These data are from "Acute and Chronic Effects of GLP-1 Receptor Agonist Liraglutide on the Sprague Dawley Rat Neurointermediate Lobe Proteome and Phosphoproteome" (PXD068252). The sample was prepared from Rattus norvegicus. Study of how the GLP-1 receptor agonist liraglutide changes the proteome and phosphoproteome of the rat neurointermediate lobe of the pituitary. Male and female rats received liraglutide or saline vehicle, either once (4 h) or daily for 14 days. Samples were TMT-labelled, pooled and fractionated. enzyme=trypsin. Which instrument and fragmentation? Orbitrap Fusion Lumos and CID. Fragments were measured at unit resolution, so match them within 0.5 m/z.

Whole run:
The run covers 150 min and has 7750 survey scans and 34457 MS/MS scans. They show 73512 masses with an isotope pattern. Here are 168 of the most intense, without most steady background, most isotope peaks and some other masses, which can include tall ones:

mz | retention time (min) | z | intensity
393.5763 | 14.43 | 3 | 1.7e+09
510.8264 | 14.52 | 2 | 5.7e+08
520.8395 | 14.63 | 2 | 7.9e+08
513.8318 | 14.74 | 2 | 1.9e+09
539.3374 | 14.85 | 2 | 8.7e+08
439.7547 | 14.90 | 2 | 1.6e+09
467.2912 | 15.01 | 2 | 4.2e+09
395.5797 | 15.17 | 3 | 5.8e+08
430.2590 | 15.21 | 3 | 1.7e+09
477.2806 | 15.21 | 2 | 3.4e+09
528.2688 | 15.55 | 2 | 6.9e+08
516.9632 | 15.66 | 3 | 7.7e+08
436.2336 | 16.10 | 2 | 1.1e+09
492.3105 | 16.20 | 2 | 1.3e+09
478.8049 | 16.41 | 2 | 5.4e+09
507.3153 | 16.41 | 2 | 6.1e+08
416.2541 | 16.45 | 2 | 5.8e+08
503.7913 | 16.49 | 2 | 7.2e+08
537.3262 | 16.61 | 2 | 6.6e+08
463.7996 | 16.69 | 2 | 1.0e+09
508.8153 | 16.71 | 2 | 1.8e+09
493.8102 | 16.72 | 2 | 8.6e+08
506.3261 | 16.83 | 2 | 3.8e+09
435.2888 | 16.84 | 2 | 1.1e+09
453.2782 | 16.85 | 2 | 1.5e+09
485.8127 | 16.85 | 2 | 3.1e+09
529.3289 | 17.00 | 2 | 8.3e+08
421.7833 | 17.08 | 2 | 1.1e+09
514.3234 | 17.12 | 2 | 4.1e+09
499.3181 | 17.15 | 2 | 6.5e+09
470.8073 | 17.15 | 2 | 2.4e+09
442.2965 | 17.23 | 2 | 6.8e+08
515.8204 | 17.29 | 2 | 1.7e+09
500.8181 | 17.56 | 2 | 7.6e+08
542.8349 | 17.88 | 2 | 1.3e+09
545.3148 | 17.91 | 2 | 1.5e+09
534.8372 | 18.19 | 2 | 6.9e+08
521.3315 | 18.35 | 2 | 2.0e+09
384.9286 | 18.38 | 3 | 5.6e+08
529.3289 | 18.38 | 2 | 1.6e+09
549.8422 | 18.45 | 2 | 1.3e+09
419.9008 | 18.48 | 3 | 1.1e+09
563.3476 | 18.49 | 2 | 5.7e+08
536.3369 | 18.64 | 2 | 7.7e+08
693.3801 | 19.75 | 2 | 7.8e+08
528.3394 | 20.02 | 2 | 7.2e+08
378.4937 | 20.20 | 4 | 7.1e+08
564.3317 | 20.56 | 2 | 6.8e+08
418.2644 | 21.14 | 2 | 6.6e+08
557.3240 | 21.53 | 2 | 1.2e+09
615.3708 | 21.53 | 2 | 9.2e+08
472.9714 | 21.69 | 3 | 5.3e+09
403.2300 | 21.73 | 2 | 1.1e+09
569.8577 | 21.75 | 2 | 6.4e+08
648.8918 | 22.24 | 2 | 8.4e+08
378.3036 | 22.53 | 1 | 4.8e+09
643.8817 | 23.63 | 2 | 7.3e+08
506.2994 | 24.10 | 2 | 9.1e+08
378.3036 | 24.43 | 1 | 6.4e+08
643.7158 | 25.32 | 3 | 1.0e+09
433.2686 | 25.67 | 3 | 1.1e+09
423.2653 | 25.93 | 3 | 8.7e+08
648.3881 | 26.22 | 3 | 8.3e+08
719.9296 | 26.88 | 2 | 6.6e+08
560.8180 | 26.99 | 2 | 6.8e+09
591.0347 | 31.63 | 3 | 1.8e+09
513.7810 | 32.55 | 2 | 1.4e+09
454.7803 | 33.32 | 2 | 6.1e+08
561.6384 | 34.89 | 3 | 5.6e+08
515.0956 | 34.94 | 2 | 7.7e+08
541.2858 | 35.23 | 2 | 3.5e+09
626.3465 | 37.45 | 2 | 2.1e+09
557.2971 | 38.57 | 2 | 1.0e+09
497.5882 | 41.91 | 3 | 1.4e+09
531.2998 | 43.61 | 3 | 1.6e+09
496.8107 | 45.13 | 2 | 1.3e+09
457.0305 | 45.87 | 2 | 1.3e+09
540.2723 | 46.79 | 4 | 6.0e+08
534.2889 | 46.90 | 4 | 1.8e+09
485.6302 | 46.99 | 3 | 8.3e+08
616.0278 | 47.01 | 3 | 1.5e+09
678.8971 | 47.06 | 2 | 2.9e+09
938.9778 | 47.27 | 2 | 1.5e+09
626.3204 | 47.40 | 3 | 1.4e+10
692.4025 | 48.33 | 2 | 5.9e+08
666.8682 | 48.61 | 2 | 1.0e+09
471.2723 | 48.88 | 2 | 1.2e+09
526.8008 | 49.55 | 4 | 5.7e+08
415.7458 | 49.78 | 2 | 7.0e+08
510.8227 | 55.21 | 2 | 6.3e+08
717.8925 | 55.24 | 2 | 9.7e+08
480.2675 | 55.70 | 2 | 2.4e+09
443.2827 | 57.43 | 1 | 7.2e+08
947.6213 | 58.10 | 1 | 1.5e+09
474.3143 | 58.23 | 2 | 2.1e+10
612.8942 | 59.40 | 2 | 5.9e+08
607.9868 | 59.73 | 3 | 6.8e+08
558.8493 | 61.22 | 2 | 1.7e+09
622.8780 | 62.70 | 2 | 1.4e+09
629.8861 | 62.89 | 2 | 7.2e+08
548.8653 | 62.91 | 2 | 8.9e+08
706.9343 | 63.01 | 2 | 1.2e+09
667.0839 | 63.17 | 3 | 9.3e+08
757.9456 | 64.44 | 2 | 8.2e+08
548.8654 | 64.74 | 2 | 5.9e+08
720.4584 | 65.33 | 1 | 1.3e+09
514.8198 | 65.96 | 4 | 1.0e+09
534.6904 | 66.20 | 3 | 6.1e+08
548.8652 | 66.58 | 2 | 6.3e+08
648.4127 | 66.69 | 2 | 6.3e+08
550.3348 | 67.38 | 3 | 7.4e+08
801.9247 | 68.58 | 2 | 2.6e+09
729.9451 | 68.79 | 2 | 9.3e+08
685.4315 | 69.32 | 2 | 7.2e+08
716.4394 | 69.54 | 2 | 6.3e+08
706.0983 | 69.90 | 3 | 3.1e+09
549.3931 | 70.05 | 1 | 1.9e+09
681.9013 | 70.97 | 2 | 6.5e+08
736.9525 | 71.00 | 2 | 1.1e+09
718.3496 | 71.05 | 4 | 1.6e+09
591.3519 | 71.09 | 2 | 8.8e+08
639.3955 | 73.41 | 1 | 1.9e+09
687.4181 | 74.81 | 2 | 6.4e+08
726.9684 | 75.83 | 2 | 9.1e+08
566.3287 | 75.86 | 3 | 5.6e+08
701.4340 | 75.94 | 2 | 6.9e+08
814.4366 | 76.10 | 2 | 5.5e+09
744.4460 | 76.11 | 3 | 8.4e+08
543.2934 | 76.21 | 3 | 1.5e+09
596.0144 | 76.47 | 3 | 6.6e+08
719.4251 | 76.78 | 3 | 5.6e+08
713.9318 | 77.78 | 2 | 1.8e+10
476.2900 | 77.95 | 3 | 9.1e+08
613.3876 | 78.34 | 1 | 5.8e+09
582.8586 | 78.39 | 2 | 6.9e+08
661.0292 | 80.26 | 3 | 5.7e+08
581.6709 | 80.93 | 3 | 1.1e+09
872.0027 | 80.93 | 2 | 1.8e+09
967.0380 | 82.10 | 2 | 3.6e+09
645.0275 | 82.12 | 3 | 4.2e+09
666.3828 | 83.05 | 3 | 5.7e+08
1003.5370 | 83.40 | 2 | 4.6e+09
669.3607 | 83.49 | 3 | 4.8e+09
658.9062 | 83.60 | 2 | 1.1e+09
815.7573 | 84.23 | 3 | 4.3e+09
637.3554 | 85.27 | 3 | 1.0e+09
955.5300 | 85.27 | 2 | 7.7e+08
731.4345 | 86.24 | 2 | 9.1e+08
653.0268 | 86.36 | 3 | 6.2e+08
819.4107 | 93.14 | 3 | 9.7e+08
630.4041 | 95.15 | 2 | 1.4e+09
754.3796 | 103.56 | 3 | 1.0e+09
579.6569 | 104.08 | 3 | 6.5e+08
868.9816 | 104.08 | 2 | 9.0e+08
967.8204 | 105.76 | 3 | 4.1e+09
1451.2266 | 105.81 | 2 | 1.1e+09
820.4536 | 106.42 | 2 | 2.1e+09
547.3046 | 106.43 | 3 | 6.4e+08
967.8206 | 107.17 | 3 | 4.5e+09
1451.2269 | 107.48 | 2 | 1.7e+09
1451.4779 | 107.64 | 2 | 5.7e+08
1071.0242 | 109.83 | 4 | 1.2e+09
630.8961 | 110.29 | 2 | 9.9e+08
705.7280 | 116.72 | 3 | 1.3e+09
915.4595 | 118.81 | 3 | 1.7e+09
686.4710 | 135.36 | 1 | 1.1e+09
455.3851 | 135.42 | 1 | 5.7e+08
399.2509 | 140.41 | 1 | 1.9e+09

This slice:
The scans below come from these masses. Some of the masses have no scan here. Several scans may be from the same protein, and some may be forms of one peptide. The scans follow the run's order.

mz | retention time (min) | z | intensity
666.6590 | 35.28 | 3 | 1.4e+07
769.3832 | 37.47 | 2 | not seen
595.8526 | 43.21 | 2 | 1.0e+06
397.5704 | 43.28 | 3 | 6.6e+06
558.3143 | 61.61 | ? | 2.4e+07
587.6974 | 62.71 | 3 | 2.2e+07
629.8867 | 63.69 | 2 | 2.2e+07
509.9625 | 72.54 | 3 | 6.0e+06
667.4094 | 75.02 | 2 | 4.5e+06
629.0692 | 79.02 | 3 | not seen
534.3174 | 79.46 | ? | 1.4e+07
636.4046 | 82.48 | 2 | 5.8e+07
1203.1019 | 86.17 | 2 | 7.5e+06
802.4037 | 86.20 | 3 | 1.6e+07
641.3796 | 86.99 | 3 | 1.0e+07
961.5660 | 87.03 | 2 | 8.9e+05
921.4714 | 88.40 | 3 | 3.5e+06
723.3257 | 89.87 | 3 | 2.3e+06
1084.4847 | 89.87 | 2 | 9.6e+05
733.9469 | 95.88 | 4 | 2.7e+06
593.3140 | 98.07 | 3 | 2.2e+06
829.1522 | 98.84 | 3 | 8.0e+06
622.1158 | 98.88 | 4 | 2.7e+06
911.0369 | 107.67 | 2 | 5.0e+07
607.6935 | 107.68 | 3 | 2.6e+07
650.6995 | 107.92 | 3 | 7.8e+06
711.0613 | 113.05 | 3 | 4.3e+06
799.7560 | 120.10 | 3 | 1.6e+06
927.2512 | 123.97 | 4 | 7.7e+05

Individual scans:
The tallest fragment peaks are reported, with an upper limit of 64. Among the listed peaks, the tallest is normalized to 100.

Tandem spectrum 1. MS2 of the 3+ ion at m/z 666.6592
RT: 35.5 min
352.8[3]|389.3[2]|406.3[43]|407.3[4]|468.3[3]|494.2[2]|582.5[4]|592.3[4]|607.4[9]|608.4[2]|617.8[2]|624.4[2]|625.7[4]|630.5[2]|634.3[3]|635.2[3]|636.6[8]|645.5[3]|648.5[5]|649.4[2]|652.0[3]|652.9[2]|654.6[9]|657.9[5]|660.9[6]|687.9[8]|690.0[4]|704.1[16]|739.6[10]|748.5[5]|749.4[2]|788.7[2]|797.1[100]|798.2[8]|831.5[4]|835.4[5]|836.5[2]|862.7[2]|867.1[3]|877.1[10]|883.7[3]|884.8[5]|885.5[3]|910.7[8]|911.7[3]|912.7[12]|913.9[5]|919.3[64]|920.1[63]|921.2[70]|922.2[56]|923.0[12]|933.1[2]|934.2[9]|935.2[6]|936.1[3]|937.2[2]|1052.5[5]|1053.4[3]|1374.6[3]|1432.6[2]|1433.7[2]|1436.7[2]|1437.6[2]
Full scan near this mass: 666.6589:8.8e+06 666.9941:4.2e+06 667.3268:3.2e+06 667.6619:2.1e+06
Putative peptide: [TMTpro]-YRPPQGC[Carbamidomethyl]SGVADC[Carbamidomethyl]AR
Estimated confidence: 0.99
Other possibilities: none
Source protein: Pre-B-cell leukemia transcription factor-interacting protein 1 (Pbxip1, A2VD12)
Peak identities:
mz,ion
406.3,y3 +C[Carbamidomethyl]AR
592.3,y5 +AD
748.5,y7 +GV
835.4,y8 +S
1052.5,y10 +GC[Carbamidomethyl]
1374.6,y13 +PPQ
687.9,y13++
468.3,b1 +[TMTpro]-Y
624.4,b2 +R
654.6,b9++
704.1,b10++ +V
739.6,b11++ +A
797.1,b12++ +D
877.1,b13++ +C[Carbamidomethyl]
912.7,b14++ +A
389.3,y3-NH3
607.4,b2-NH3
407.3,y3 isotope
608.4,b2-NH3 isotope
749.4,y7 isotope
836.5,y8 isotope
1053.4,y10 isotope

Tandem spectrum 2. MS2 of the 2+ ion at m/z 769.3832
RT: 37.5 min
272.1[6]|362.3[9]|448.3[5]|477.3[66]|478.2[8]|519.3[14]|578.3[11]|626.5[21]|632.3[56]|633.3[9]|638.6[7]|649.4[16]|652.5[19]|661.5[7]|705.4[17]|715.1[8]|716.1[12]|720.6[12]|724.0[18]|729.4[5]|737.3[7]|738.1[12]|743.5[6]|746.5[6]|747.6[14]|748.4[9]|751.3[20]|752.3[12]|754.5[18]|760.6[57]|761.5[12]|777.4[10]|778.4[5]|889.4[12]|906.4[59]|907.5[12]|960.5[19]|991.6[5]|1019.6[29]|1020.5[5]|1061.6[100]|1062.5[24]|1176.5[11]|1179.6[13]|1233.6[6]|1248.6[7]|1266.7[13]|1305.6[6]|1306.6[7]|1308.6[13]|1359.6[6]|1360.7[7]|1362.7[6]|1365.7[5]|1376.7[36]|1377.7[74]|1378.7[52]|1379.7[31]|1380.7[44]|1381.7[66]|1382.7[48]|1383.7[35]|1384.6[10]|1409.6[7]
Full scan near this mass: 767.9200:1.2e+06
Putative peptide: [TMTpro]-GDTAQEIC[Carbamidomethyl]SPR
Estimated confidence: 0.99
Other possibilities: none
Source protein: Nuclear pore complex protein Nup98-Nup96 (Nup98, P49793)
Peak identities:
mz,ion
519.3,y4
632.3,y5 +I
889.4,y7 +QE
960.5,y8 +A
1061.6,y9 +T
1176.5,y10 +D
362.3,b1 +[TMTpro]-G
477.3,b2 +D
578.3,b3 +T
649.4,b4 +A
777.4,b5 +Q
906.4,b6 +E
1019.6,b7 +I
1179.6,b8 +C[Carbamidomethyl]
1266.7,b9 +S
1248.6,b9-H2O
991.6,a7
760.6,prec-H2O++
478.2,b2 isotope
633.3,y5 isotope
778.4,b5 isotope
907.5,b6 isotope
1020.5,b7 isotope
1062.5,y9 isotope

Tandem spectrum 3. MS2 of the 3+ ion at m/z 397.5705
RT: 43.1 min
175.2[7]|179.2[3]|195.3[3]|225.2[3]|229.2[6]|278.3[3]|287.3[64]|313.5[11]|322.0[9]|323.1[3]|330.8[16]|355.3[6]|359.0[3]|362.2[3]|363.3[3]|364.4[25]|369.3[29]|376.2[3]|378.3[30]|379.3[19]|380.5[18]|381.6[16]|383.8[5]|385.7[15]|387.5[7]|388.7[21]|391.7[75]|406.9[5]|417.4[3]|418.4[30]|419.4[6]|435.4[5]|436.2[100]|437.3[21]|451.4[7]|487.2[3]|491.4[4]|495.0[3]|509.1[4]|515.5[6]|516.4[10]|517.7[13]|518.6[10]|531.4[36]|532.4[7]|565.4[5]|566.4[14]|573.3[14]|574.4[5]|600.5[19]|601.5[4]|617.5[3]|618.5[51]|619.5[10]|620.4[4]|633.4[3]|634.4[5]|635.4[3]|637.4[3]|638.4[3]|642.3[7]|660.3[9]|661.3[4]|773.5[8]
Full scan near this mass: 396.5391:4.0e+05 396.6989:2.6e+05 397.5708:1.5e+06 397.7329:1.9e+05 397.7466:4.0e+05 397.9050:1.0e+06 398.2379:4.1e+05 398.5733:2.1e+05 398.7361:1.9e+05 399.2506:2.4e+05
Putative peptide: [TMTpro]-ILSHGGFR
Estimated confidence: 0.99
Other possibilities: none
Source protein: Interleukin enhancer-binding factor 2 (Ilf2, Q7TP98)
Peak identities:
mz,ion
175.2,y1 +R
379.3,y3 +GF
436.2,y4 +G
573.3,y5 +H
287.3,y5++
660.3,y6 +S
330.8,y6++
773.5,y7 +L
418.4,b1 +[TMTpro]-I
531.4,b2 +L
618.5,b3 +S
406.9,b5++ +HG
435.4,b6++ +G
362.2,y3-NH3
600.5,b3-H2O
369.3,b4-H2O++
378.3,b4++ or y7-H2O++
391.7,prec-H2O+++
419.4,b1 isotope
437.3,y4 isotope
532.4,b2 isotope
574.4,y5 isotope
601.5,b3-H2O isotope
619.5,b3 isotope
661.3,y6 isotope

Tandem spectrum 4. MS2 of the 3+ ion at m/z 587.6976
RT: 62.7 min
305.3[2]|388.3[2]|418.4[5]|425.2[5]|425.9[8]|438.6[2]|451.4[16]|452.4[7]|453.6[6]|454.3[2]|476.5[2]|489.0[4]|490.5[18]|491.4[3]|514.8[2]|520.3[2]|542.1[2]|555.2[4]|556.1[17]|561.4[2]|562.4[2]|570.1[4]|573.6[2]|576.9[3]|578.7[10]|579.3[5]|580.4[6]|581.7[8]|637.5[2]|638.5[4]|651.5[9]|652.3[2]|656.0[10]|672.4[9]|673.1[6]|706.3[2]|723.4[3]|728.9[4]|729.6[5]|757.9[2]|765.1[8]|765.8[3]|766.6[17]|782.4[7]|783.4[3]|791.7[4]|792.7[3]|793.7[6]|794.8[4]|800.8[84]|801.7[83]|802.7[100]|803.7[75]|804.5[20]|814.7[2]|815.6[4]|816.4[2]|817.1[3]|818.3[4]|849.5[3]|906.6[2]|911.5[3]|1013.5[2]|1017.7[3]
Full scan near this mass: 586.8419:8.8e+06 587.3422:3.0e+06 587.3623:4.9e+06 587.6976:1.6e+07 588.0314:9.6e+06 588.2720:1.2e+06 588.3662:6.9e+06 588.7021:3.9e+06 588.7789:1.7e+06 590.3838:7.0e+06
Putative peptide: [TMTpro]-LK[TMTpro]EMAEK[TMTpro]
Estimated confidence: 0.90
Other possibilities: none
Source protein: Heat shock 70 kDa protein 13 (Hspa13, O35162)
Peak identities:
mz,ion
451.4,y1 +K[TMTpro]
580.4,y2 +E
651.5,y3 +A
782.4,y4 +M
911.5,y5 +E
672.4,y6++ +K[TMTpro]
418.4,b1 +[TMTpro]-L
490.5,b3++ +K[TMTpro]E
556.1,b4++ +M
656.0,b6++ +AE
452.4,y1 isotope
652.3,y3 isotope
783.4,y4 isotope

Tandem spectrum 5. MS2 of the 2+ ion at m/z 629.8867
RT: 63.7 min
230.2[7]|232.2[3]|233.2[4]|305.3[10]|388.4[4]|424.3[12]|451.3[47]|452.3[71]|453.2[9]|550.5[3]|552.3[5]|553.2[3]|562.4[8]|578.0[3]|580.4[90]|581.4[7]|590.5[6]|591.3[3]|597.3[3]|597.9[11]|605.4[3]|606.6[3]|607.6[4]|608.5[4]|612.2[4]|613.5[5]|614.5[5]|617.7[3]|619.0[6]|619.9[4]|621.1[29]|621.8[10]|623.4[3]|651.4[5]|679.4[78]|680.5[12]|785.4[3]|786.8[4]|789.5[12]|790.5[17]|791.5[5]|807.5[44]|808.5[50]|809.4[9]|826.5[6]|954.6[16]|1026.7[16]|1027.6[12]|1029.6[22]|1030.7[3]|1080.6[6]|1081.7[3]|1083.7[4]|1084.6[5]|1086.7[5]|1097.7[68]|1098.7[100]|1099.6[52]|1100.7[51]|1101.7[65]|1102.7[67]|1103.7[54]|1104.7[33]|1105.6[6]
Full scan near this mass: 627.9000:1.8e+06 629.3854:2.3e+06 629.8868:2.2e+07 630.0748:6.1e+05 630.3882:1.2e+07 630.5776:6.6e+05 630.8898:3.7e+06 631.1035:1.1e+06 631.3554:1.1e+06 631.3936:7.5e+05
Putative peptide: no peptide assigned

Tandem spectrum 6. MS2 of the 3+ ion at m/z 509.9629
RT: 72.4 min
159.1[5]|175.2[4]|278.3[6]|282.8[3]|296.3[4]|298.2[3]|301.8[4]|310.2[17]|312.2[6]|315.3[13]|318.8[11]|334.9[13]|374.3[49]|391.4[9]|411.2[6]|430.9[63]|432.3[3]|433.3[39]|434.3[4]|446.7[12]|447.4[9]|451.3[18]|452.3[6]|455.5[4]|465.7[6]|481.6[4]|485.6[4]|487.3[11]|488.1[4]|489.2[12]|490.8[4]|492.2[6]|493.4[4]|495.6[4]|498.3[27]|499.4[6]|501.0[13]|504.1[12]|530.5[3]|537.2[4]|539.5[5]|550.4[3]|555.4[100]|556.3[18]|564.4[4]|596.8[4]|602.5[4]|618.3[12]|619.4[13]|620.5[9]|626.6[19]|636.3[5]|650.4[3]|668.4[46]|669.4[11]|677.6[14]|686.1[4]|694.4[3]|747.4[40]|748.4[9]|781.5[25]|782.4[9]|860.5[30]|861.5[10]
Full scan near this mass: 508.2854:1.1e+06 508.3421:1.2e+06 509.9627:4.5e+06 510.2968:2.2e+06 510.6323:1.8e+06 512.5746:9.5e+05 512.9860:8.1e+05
Putative peptide: [TMTpro]-QWQLLGSVHR
Estimated confidence: 0.99
Other possibilities: none
Source protein: Pre-B-cell leukemia transcription factor-interacting protein 1 (Pbxip1, A2VD12)
Peak identities:
mz,ion
175.2,y1 +R
312.2,y2 +H
411.2,y3 +V
498.3,y4 +S
555.4,y5 +G
278.3,y5++
668.4,y6 +L
334.9,y6++
781.5,y7 +L
391.4,y7++
455.5,y8++ +Q
433.3,b1 +[TMTpro]-Q
619.4,b2 +W
310.2,b2++
747.4,b3 +Q
374.3,b3++
860.5,b4 +L
430.9,b4++
487.3,b5++ +L
677.6,b9++
650.4,y6-H2O
550.4,b7-H2O++
504.1,prec-H2O+++
159.1,imm(W)
434.3,b1 isotope
499.4,y4 isotope
556.3,y5 isotope
669.4,y6 isotope
748.4,b3 isotope
782.4,y7 isotope
861.5,b4 isotope

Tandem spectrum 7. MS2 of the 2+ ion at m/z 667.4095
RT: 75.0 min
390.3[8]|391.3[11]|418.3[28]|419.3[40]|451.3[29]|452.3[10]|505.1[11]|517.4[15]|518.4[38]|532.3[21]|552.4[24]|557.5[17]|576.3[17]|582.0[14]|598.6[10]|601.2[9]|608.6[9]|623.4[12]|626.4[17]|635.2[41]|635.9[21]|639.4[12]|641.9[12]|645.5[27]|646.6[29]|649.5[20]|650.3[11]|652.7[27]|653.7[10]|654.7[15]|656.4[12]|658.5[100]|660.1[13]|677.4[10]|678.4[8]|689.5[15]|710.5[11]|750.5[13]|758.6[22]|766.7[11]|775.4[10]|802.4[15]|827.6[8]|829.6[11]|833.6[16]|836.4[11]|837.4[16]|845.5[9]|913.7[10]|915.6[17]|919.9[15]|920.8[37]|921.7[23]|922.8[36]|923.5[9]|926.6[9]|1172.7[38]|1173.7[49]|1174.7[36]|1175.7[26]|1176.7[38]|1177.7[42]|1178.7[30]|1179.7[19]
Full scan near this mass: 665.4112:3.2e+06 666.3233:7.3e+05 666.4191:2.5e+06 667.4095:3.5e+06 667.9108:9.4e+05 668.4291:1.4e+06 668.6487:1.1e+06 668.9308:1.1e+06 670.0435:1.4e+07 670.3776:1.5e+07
Putative peptide: [TMTpro]-NLLISVQSR
Estimated confidence: 0.99
Other possibilities: none
Source protein: Dystonin (Dst, A0A8I5ZQD4)
Peak identities:
mz,ion
390.3,y3 +QSR
576.3,y5 +SV
689.5,y6 +I
802.4,y7 +L
915.6,y8 +L
419.3,b1 +[TMTpro]-N
532.3,b2 +L
645.5,b3 +L
758.6,b4 +I
845.5,b5 +S
827.6,b5-H2O
926.6,b6-H2O
391.3,a1
658.5,prec-H2O++

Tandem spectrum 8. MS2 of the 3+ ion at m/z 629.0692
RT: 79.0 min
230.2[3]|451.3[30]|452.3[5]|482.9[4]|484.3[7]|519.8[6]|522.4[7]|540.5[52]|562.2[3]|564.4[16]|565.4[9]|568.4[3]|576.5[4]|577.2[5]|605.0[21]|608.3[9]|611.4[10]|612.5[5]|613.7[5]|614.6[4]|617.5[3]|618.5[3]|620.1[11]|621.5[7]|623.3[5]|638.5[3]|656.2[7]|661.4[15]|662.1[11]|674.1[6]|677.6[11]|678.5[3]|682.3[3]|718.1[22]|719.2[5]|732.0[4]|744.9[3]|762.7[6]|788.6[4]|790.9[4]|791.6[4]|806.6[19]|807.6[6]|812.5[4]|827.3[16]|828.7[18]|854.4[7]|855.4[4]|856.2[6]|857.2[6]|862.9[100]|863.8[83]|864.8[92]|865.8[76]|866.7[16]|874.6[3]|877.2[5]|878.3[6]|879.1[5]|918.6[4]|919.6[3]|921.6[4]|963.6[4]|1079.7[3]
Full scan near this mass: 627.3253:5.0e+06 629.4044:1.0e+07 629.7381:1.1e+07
Putative peptide: [TMTpro]-GGLK[TMTpro]DELLK[TMTpro]
Estimated confidence: 0.99
Other possibilities: none
Source protein: Switching B-cell complex subunit SWAP70 (Swap70, D3ZRE7)
Peak identities:
mz,ion
451.3,y1 +K[TMTpro]
564.4,y2 +L
806.6,y4 +EL
921.6,y5 +D
762.7,y8++ +GLK[TMTpro]
482.9,b4++
1079.7,b5 +D
540.5,b5++
605.0,b6++ +E
661.4,b7++ +L
718.1,b8++ +L
677.6,y3 or y6++
452.3,y1 isotope
807.6,y4 isotope

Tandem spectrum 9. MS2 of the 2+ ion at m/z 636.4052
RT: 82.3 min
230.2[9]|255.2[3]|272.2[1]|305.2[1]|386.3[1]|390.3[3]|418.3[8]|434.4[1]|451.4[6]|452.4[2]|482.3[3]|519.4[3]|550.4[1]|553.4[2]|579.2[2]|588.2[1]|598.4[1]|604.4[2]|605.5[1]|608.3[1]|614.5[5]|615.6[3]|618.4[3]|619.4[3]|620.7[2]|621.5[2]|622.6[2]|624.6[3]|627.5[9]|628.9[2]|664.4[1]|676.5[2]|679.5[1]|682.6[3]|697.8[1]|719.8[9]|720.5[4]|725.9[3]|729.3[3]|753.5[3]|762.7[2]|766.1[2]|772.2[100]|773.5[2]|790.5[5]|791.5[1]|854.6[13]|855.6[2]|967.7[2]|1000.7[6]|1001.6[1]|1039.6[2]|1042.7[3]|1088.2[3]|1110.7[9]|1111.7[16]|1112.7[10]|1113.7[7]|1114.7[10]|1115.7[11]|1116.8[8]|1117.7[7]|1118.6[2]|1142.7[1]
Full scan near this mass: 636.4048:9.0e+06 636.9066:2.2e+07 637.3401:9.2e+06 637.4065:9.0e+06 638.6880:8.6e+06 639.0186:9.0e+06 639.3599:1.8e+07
Putative peptide: [TMTpro]-LTLSAPLPR
Estimated confidence: 0.98
Other possibilities: none
Source protein: Dynamin-3 (Dnm3, Q08877)
Peak identities:
mz,ion
272.2,y2 +PR
482.3,y4 +PL
753.5,y7 +LSA
854.6,y8 +T
418.3,b1 +[TMTpro]-L
519.4,b2 +T
790.5,b5 +LSA
1000.7,b7 +PL
255.2,y2-NH3
614.5,b3-H2O
773.5,b5-NH3
390.3,a1
627.5,prec-H2O++
791.5,b5 isotope
855.6,y8 isotope
1001.6,b7 isotope

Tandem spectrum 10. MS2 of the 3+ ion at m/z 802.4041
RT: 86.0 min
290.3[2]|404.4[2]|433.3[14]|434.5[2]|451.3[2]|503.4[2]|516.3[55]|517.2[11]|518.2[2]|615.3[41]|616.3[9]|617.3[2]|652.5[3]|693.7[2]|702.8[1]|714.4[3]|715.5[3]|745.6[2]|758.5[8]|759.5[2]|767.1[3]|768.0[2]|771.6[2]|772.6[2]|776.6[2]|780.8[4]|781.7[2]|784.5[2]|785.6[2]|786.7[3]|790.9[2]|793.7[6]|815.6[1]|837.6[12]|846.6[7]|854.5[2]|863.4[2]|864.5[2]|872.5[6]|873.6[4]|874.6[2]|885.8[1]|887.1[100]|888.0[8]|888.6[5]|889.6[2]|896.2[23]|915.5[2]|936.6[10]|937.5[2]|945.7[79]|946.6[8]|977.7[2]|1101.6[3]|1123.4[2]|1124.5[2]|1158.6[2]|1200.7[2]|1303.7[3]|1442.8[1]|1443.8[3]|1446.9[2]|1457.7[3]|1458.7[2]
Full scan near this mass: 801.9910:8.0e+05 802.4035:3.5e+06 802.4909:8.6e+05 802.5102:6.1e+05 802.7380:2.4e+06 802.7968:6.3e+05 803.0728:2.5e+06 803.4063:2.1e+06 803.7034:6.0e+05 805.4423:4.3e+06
Putative peptide: [TMTpro]-QPSGAGLC[Carbamidomethyl]DITEGTVVPEDR
Estimated confidence: 0.99
Other possibilities: none
Source protein: Syntaxin-binding protein 5 (Stxbp5, Q9WU70)
Peak identities:
mz,ion
290.3,y2 +DR
516.3,y4 +PE
615.3,y5 +V
714.4,y6 +V
872.5,y8 +GT
433.3,b1 +[TMTpro]-Q
745.6,b5
915.5,b7 +GL
1303.7,b10 +C[Carbamidomethyl]DI
652.5,b10++
846.6,b14++
896.2,b15++ +V
945.7,b16++ +V
784.5,b6-H2O
758.5,b12-H2O++
837.6,b14-H2O++
887.1,b15-H2O++
936.6,b16-H2O++
434.5,b1 isotope
517.2,y4 isotope
616.3,y5 isotope
873.6,y8 isotope

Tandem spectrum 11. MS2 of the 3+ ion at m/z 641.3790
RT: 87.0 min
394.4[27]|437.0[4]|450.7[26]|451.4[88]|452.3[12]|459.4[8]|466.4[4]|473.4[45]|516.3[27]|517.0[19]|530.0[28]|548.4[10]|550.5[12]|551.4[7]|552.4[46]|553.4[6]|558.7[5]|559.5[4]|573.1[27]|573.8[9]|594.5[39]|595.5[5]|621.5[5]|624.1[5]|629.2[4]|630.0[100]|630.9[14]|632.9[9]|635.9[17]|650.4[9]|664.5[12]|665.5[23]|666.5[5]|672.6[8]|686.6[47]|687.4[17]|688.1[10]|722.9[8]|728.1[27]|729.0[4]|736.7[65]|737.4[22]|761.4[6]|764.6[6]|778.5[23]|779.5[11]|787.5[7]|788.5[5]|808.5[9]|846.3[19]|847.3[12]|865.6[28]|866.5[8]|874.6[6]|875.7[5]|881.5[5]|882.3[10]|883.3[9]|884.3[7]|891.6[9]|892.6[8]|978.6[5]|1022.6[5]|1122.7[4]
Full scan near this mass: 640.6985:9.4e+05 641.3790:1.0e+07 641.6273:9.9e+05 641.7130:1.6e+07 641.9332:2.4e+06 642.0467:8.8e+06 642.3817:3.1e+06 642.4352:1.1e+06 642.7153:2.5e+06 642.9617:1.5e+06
Putative peptide: [TMTpro]-TIMHLMINNVK[TMTpro]
Estimated confidence: 0.99
Other possibilities: none
Source protein: Dynamin-3 (Dnm3, Q08877)
Peak identities:
mz,ion
451.4,y1 +K[TMTpro]
550.5,y2 +V
664.5,y3 +N
778.5,y4 +N
891.6,y5 +I
1022.6,y6 +M
650.4,b3 +[TMTpro]-TIM
787.5,b4 +H
394.4,b4++
450.7,b5++ +L
516.3,b6++ +M
573.1,b7++ +I
630.0,b8++ +N
686.6,b9++ +N
736.7,b10++ +V
761.4,y4-NH3
452.3,y1 isotope
779.5,y4 isotope
788.5,b4 isotope

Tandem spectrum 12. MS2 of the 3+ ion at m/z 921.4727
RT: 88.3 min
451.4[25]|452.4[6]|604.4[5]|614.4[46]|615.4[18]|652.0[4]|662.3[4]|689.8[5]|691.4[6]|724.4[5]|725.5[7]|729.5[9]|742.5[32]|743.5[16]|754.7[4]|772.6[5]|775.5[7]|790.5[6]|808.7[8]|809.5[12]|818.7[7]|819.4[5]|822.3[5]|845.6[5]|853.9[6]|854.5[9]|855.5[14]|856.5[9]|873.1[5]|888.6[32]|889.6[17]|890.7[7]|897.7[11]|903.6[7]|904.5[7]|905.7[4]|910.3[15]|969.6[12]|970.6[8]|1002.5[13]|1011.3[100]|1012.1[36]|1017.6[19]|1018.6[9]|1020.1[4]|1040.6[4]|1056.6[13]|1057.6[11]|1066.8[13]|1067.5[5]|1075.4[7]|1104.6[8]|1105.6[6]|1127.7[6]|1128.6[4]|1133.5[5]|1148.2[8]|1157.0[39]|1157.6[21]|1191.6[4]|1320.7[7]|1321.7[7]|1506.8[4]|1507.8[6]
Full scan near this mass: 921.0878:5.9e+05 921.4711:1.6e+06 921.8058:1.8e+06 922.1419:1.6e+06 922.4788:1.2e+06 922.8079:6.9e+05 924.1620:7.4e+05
Putative peptide: [TMTpro]-AGNDLIESSEGEEASNLQYK[TMTpro]
Estimated confidence: 0.99
Other possibilities: none
Source protein: Dystonin (Dst, A0A8I5ZQD4)
Peak identities:
mz,ion
451.4,y1 +K[TMTpro]
614.4,y2 +Y
742.5,y3 +Q
855.5,y4 +L
969.6,y5 +N
1056.6,y6 +S
1127.7,y7 +A
662.3,b4
775.5,b5 +L
888.6,b6 +I
1017.6,b7 +E
1104.6,b8 +S
1191.6,b9 +S
1320.7,b10 +E
1506.8,b12 +GE
818.7,b13++ +E
853.9,b14++ +A
897.7,b15++ +S
1011.3,b17++ +NL
1157.0,b19++ +QY
724.4,y3-H2O
725.5,y3-NH3
652.0,b10-H2O++
809.5,b13-H2O++
452.4,y1 isotope
615.4,y2 isotope
743.5,y3 isotope
856.5,y4 isotope
889.6,b6 isotope
970.6,y5 isotope
1018.6,b7 isotope
1057.6,y6 isotope
1105.6,b8 isotope
1128.6,y7 isotope

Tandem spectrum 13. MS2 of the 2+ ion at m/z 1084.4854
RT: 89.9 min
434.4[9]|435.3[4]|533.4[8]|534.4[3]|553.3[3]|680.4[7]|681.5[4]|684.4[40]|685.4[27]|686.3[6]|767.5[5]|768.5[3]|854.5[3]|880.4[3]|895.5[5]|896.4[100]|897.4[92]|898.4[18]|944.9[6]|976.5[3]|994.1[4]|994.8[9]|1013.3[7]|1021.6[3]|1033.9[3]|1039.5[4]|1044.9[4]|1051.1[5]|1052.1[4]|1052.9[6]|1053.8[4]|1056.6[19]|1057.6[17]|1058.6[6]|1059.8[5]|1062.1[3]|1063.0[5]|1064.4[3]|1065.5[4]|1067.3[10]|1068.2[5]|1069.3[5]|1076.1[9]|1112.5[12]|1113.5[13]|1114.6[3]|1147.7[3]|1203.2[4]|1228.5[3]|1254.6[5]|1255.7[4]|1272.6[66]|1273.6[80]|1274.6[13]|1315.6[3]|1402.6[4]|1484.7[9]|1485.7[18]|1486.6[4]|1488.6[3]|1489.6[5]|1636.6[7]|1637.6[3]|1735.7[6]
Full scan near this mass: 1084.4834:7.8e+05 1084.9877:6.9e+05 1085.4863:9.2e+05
Putative peptide: [TMTpro]-EVFSSSDTDPDMAFC[Carbamidomethyl]R
Estimated confidence: 0.99
Other possibilities: none
Source protein: Multifunctional procollagen lysine hydroxylase and glycosyltransferase LH3 (Plod3, Q5U367)
Peak identities:
mz,ion
553.3,y4
684.4,y5 +M
896.4,y7 +PD
1112.5,y9 +TD
1488.6,y13
434.4,b1 +[TMTpro]-E
533.4,b2 +V
680.4,b3 +F
767.5,b4 +S
854.5,b5 +S
1056.6,b7 +SD
1272.6,b9 +TD
1484.7,b11 +PD
1039.5,b7-NH3
1254.6,b9-H2O
534.4,b2 isotope
768.5,b4 isotope
1255.7,b9-H2O isotope

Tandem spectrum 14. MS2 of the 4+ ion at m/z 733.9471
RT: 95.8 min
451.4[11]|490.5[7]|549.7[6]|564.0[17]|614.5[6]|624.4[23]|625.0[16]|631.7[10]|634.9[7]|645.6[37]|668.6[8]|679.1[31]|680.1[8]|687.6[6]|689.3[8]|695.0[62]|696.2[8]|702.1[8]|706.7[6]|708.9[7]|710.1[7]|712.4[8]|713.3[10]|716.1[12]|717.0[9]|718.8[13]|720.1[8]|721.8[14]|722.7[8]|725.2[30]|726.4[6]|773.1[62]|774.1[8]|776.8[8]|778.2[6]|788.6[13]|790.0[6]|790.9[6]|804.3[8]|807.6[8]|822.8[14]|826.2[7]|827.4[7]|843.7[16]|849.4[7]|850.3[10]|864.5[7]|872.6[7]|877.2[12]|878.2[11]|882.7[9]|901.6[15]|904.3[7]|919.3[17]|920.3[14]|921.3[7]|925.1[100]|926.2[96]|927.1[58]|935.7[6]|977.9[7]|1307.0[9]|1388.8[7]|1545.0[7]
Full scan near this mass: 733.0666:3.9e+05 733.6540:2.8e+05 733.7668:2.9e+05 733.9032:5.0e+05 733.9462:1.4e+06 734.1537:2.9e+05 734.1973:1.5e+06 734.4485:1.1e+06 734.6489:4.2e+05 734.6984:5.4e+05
Putative peptide: [TMTpro]-K[TMTpro]AGNFYVPAEPK[TMTpro]LAFVIR
Estimated confidence: 0.99
Other possibilities: none
Source protein: Large ribosomal subunit protein uL30 (Rpl7, P05426)
Peak identities:
mz,ion
624.4,y8++
1545.0,y11 +PAE
773.1,y11++
822.8,y12++ +V
904.3,y13++ +Y
977.9,y14++ +F
490.5,b4++
564.0,b5++ +F
645.6,b6++ +Y
1388.8,b7 +V
695.0,b7++
843.7,b10++ +PAE
882.7,b16+++

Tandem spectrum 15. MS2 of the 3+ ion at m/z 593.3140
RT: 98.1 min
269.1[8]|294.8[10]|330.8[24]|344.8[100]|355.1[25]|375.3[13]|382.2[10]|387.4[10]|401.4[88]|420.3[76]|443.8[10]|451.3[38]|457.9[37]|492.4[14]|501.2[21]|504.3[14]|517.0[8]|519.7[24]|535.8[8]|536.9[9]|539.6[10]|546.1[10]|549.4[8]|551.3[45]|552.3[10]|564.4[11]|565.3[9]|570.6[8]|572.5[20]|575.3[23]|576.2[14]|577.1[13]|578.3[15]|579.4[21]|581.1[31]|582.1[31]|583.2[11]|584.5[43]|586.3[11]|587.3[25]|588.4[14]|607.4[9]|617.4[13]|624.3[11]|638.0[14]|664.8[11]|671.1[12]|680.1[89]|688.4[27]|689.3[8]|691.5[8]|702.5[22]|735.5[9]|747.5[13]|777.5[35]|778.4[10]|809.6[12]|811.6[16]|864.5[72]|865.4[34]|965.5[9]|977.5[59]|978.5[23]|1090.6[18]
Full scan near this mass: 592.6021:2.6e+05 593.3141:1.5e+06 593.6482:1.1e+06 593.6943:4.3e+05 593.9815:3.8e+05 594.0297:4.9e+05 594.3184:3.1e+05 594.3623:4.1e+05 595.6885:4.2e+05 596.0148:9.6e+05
Putative peptide: [TMTpro]-DMHLLSC[Carbamidomethyl]LESLR
Estimated confidence: 0.99
Other possibilities: none
Source protein: Protein diaphanous homolog 1 (Diaph1, F1M775)
Peak identities:
mz,ion
375.3,y3 +SLR
504.3,y4 +E
617.4,y5 +L
777.5,y6 +C[Carbamidomethyl]
864.5,y7 +S
977.5,y8 +L
1090.6,y9 +L
546.1,y9++
680.1,y11++ +MH
420.3,b1 +[TMTpro]-D
551.3,b2 +M
688.4,b3 +H
344.8,b3++
401.4,b4++ +L
457.9,b5++ +L
581.1,b7++ +SC[Carbamidomethyl]
638.0,b8++ +L
702.5,b9++ +E
492.4,b6-H2O++
552.3,b2 isotope
689.3,b3 isotope
778.4,y6 isotope
865.4,y7 isotope
978.5,y8 isotope

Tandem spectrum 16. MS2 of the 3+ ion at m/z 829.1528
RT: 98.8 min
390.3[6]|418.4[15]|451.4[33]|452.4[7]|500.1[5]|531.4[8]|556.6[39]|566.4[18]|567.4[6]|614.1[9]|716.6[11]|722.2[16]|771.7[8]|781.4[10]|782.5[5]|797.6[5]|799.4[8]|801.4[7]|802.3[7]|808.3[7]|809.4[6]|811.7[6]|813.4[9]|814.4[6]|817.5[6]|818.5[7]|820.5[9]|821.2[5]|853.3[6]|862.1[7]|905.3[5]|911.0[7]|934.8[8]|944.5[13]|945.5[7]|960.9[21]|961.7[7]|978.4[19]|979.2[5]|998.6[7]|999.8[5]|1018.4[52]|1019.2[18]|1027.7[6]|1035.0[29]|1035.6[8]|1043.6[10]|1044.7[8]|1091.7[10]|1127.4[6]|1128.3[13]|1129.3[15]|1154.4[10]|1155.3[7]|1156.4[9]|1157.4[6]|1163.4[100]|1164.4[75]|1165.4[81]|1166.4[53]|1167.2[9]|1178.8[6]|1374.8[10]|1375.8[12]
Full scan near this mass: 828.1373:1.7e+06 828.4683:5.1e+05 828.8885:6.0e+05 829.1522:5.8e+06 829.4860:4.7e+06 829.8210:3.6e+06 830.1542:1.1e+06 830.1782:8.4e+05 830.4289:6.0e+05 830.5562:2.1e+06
Putative peptide: [TMTpro]-IISYYVSEDLK[TMTpro]DK[TMTpro]
Estimated confidence: 0.99
Other possibilities: none
Source protein: Switching B-cell complex subunit SWAP70 (Swap70, D3ZRE7)
Peak identities:
mz,ion
451.4,y1 +K[TMTpro]
566.4,y2 +D
998.6,y3 +K[TMTpro]
556.6,y4++ +L
614.1,y5++ +D
722.2,y7++ +SE
771.7,y8++ +V
853.3,y9++ +Y
934.8,y10++ +Y
978.4,y11++ +S
1035.0,y12++ +I
418.4,b1 +[TMTpro]-I
531.4,b2 +I
781.4,b4 +SY
944.5,b5 +Y
1043.6,b6 +V
1374.8,b9 +SED
960.9,b11++ +LK[TMTpro]
1018.4,b12++ +D
390.3,a1
452.4,y1 isotope
567.4,y2 isotope
782.5,b4 isotope
945.5,b5 isotope
999.8,y3 isotope
1044.7,b6 isotope

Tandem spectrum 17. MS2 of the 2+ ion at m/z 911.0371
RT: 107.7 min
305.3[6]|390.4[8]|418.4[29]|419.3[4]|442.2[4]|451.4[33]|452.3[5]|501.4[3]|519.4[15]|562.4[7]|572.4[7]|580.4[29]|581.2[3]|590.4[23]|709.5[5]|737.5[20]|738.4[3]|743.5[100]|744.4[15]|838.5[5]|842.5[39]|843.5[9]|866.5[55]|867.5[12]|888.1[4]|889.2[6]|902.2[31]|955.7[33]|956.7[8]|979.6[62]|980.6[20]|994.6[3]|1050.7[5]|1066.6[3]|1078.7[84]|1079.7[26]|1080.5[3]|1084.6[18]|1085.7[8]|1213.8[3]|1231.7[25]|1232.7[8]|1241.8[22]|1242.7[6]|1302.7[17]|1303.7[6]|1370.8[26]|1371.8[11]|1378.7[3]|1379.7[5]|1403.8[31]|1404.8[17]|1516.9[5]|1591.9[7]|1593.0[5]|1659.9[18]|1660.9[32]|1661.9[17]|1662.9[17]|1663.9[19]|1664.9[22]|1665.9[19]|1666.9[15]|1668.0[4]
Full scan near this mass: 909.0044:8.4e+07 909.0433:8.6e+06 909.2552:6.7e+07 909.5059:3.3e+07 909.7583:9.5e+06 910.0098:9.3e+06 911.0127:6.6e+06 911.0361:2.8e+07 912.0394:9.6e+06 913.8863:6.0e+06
Putative peptide: [TMTpro]-LTAFELVYEK[TMTpro]
Estimated confidence: 0.99
Other possibilities: none
Source protein: Methylthioribose-1-phosphate isomerase (Mri1, Q5HZE4)
Peak identities:
mz,ion
451.4,y1 +K[TMTpro]
580.4,y2 +E
743.5,y3 +Y
842.5,y4 +V
955.7,y5 +L
1084.6,y6 +E
1231.7,y7 +F
1302.7,y8 +A
1403.8,y9 +T
418.4,b1 +[TMTpro]-L
519.4,b2 +T
590.4,b3 +A
737.5,b4 +F
866.5,b5 +E
979.6,b6 +L
1078.7,b7 +V
1241.8,b8 +Y
1370.8,b9 +E
1066.6,y6-H2O
501.4,b2-H2O
572.4,b3-H2O
390.4,a1
709.5,a4
838.5,a5
1050.7,a7
902.2,prec-H2O++
419.3,b1 isotope
452.3,y1 isotope
738.4,b4 isotope
744.4,y3 isotope
843.5,y4 isotope
867.5,b5 isotope
956.7,y5 isotope
980.6,b6 isotope
1079.7,b7 isotope
1085.7,y6 isotope
1232.7,y7 isotope
1242.7,b8 isotope
1303.7,y8 isotope
1371.8,b9 isotope
1404.8,y9 isotope

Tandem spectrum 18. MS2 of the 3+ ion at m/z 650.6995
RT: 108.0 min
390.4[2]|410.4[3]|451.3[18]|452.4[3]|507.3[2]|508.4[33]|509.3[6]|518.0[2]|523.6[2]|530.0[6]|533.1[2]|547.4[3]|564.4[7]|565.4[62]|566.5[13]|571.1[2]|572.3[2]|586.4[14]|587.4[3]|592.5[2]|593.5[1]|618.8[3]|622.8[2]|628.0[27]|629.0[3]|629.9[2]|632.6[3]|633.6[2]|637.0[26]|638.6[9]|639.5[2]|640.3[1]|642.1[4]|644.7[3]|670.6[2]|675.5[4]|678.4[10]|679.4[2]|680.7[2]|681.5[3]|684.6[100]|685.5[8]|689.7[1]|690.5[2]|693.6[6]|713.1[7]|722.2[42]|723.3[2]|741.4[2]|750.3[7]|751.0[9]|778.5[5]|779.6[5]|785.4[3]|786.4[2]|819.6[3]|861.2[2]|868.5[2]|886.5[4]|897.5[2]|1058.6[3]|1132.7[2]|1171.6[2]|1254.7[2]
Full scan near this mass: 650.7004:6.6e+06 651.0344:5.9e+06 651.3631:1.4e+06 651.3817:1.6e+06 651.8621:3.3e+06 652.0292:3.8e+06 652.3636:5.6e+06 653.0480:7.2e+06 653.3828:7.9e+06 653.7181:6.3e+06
Putative peptide: [TMTpro]-M[Oxidation]LLQQDLSSYK[TMTpro]
Estimated confidence: 0.30
Other possibilities: none of these (0.70)
Source protein: Acyl-coenzyme A synthetase ACSM2, mitochondrial (Acsm2, O70490), if the peptide is right
Peak identities:
mz,ion
508.4,y6++
637.0,y8++ +QQ
693.6,y9++ +L
565.4,b2 +[TMTpro]-M[Oxidation]L
678.4,b3 +L
628.0,y8-H2O++
547.4,b2-H2O
451.3,y1 or y5++
566.5,b2 isotope
679.4,b3 isotope

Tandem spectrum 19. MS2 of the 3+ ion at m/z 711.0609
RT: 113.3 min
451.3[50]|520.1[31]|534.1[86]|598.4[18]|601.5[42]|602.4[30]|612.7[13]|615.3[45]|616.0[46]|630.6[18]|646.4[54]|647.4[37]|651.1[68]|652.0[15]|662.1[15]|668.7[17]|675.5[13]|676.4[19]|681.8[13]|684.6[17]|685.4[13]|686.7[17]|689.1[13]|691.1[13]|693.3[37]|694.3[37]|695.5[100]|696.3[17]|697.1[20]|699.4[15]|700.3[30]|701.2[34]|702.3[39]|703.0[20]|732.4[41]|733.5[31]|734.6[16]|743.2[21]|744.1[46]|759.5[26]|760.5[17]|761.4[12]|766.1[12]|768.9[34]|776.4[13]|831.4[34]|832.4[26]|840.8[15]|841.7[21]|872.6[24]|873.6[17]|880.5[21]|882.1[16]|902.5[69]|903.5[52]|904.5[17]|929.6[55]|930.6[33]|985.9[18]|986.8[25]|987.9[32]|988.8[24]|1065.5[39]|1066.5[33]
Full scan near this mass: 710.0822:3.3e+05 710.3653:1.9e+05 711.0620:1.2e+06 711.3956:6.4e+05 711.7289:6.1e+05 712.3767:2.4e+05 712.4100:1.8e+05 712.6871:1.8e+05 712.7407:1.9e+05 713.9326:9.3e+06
Putative peptide: [TMTpro]-ILDLLGHYAVMNNPTR
Estimated confidence: 0.99
Other possibilities: none
Source protein: Interleukin enhancer-binding factor 2 (Ilf2, Q7TP98)
Peak identities:
mz,ion
732.4,y6
831.4,y7 +V
902.5,y8 +A
1065.5,y9 +Y
630.6,y11++ +GH
646.4,b3 +[TMTpro]-ILD
759.5,b4 +L
872.6,b5 +L
929.6,b6 +G
615.3,b8++ +HY
651.1,b9++ +A
766.1,b11++ +VM
873.6,b5 isotope
930.6,b6 isotope
1066.5,y9 isotope

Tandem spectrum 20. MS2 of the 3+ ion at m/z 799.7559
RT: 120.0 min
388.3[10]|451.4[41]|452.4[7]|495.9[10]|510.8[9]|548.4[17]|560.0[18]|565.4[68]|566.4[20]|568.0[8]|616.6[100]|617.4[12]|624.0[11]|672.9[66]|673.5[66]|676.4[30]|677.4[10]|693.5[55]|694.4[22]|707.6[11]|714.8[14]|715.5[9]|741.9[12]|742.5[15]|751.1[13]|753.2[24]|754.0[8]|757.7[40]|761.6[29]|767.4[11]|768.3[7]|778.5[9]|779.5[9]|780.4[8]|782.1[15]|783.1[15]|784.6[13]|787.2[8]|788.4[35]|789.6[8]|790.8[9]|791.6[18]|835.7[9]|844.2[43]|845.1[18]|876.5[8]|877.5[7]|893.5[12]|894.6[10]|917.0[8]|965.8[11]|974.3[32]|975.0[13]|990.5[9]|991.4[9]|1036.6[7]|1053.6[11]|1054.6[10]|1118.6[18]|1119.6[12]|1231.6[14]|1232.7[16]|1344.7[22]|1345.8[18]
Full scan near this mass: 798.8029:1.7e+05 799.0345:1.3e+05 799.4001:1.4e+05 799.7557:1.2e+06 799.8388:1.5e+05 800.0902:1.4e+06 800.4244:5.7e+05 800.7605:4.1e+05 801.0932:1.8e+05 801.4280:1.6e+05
Putative peptide: [TMTpro]-NQSY[Phospho]LQLLC[Carbamidomethyl]SLQNK[TMTpro]
Estimated confidence: 0.60
Other possibilities: [TMTpro]-NQS[Phospho]YLQLLC[Carbamidomethyl]SLQNK[TMTpro] (0.40)
Source protein: Outer kinetochore KNL1 complex subunit ZWINT (Zwint, Q8VIL3)
Peak identities (first sequence):
mz,ion
451.4,y1 +K[TMTpro]
565.4,y2 +N
693.5,y3 +Q
893.5,y5 +SL
1053.6,y6 +C[Carbamidomethyl]
990.5,b5
1118.6,b6 +Q
1231.6,b7 +L
616.6,b7++
1344.7,b8 +L
672.9,b8++
753.2,b9++ +C[Carbamidomethyl]
917.0,b12++ +SLQ
974.3,b13++ +N
548.4,y2-NH3
676.4,y3-NH3
876.5,y5-NH3
1036.6,y6-NH3
844.2,b11-H2O++
452.4,y1 isotope
566.4,y2 isotope
677.4,y3-NH3 isotope
694.4,y3 isotope
1054.6,y6 isotope
1119.6,b6 isotope
1345.8,b8 isotope

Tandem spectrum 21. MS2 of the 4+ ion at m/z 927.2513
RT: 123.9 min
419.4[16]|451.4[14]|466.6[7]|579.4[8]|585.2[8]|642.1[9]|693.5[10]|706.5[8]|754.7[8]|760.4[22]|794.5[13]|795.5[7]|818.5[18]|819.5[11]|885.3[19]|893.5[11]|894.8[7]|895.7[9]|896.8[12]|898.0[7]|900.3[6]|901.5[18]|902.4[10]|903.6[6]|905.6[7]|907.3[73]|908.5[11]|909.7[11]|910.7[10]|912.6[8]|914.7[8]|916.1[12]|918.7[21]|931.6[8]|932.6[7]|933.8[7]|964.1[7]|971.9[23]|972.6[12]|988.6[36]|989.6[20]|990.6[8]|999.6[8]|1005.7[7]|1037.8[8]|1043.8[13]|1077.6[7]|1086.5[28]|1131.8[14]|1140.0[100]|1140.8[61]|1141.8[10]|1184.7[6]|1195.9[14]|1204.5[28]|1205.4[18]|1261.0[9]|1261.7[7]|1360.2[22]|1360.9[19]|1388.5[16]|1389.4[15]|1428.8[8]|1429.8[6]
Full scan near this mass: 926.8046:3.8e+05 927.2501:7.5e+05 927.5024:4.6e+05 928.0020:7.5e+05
Putative peptide: [TMTpro]-NPSTNLGPTLEPEEVVEHLMHGILTNQK[TMTpro]
Estimated confidence: 0.99
Other possibilities: none
Source protein: Estradiol 17-beta-dehydrogenase 11 (Hsd17b11, Q6AYS8)
Peak identities:
mz,ion
451.4,y1 +K[TMTpro]
579.4,y2 +Q
693.5,y3 +N
794.5,y4 +T
1077.6,y7 +GIL
912.6,y13++
642.1,y14+++ +V
1140.0,y17++ +PEE
760.4,y17+++
1204.5,y18++ +E
1261.0,y19++ +L
1360.2,y21++ +PT
907.3,y21+++
1388.5,y22++ +G
419.4,b1 +[TMTpro]-N
818.5,b5
931.6,b6 +L
988.6,b7 +G
1428.8,b11
971.9,b24+++
795.5,y4 isotope
819.5,b5 isotope
989.6,b7 isotope
1429.8,b11 isotope

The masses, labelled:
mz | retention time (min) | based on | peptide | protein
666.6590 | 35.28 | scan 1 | [TMTpro]-YRPPQGC[Carbamidomethyl]SGVADC[Carbamidomethyl]AR | Pbxip1
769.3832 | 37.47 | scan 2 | [TMTpro]-GDTAQEIC[Carbamidomethyl]SPR | Nup98
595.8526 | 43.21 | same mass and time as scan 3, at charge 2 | [TMTpro]-ILSHGGFR | Ilf2
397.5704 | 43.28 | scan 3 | [TMTpro]-ILSHGGFR | Ilf2
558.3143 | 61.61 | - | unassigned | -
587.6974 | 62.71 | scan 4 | [TMTpro]-LK[TMTpro]EMAEK[TMTpro] | Hspa13
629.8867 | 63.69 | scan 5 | unassigned | -
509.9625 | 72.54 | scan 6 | [TMTpro]-QWQLLGSVHR | Pbxip1
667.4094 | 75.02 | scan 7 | [TMTpro]-NLLISVQSR | Dst
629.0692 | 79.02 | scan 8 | [TMTpro]-GGLK[TMTpro]DELLK[TMTpro] | Swap70
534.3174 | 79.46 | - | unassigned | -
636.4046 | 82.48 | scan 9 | [TMTpro]-LTLSAPLPR | Dnm3
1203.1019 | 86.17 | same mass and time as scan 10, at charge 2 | [TMTpro]-QPSGAGLC[Carbamidomethyl]DITEGTVVPEDR | Stxbp5
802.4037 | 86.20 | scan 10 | [TMTpro]-QPSGAGLC[Carbamidomethyl]DITEGTVVPEDR | Stxbp5
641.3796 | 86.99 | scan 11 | [TMTpro]-TIMHLMINNVK[TMTpro] | Dnm3
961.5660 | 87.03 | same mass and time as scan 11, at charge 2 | [TMTpro]-TIMHLMINNVK[TMTpro] | Dnm3
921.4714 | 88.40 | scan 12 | [TMTpro]-AGNDLIESSEGEEASNLQYK[TMTpro] | Dst
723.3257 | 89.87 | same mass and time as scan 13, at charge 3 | [TMTpro]-EVFSSSDTDPDMAFC[Carbamidomethyl]R | Plod3
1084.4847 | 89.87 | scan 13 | [TMTpro]-EVFSSSDTDPDMAFC[Carbamidomethyl]R | Plod3
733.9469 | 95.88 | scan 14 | [TMTpro]-K[TMTpro]AGNFYVPAEPK[TMTpro]LAFVIR | Rpl7
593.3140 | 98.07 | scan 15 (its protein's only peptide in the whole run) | [TMTpro]-DMHLLSC[Carbamidomethyl]LESLR | Diaph1 (rests on one peptide)
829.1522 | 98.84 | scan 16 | [TMTpro]-IISYYVSEDLK[TMTpro]DK[TMTpro] | Swap70
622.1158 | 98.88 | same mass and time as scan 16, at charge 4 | [TMTpro]-IISYYVSEDLK[TMTpro]DK[TMTpro] | Swap70
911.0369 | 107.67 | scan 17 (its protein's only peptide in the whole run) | [TMTpro]-LTAFELVYEK[TMTpro] | Mri1 (rests on one peptide)
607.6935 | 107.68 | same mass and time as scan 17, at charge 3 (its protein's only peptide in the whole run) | [TMTpro]-LTAFELVYEK[TMTpro] | Mri1 (rests on one peptide)
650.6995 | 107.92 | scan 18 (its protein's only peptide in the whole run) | [TMTpro]-M[Oxidation]LLQQDLSSYK[TMTpro] (only a guess) | Acsm2, if the peptide is right (rests on one peptide)
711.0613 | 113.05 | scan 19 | [TMTpro]-ILDLLGHYAVMNNPTR | Ilf2
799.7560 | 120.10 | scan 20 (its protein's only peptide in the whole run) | [TMTpro]-NQSY[Phospho]LQLLC[Carbamidomethyl]SLQNK[TMTpro] (site uncertain) | Zwint (rests on one peptide)
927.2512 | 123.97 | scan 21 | [TMTpro]-NPSTNLGPTLEPEEVVEHLMHGILTNQK[TMTpro] | Hsd17b11

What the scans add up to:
- Scans 1 and 6: 2 peptides of Pre-B-cell leukemia transcription factor-interacting protein 1 (Pbxip1, A2VD12). These scans cover residues 397-406 and 573-587 of its 722 residues.
- Scans 3 and 19: 2 peptides of Interleukin enhancer-binding factor 2 (Ilf2, Q7TP98). These scans cover residues 317-332 and 393-400 of its 463 residues.
- Scans 7 and 12: 2 peptides of Dystonin (Dst, A0A8I5ZQD4). These scans cover residues 6533-6552 and 6769-6777 of its 7701 residues.
- Scans 8 and 16: 2 peptides of Switching B-cell complex subunit SWAP70 (Swap70, D3ZRE7). These scans cover residues 2-10 and 238-250 of its 621 residues.
- Scans 9 and 11: 2 peptides of Dynamin-3 (Dnm3, Q08877). These scans cover residues 684-694 and 780-788 of its 869 residues.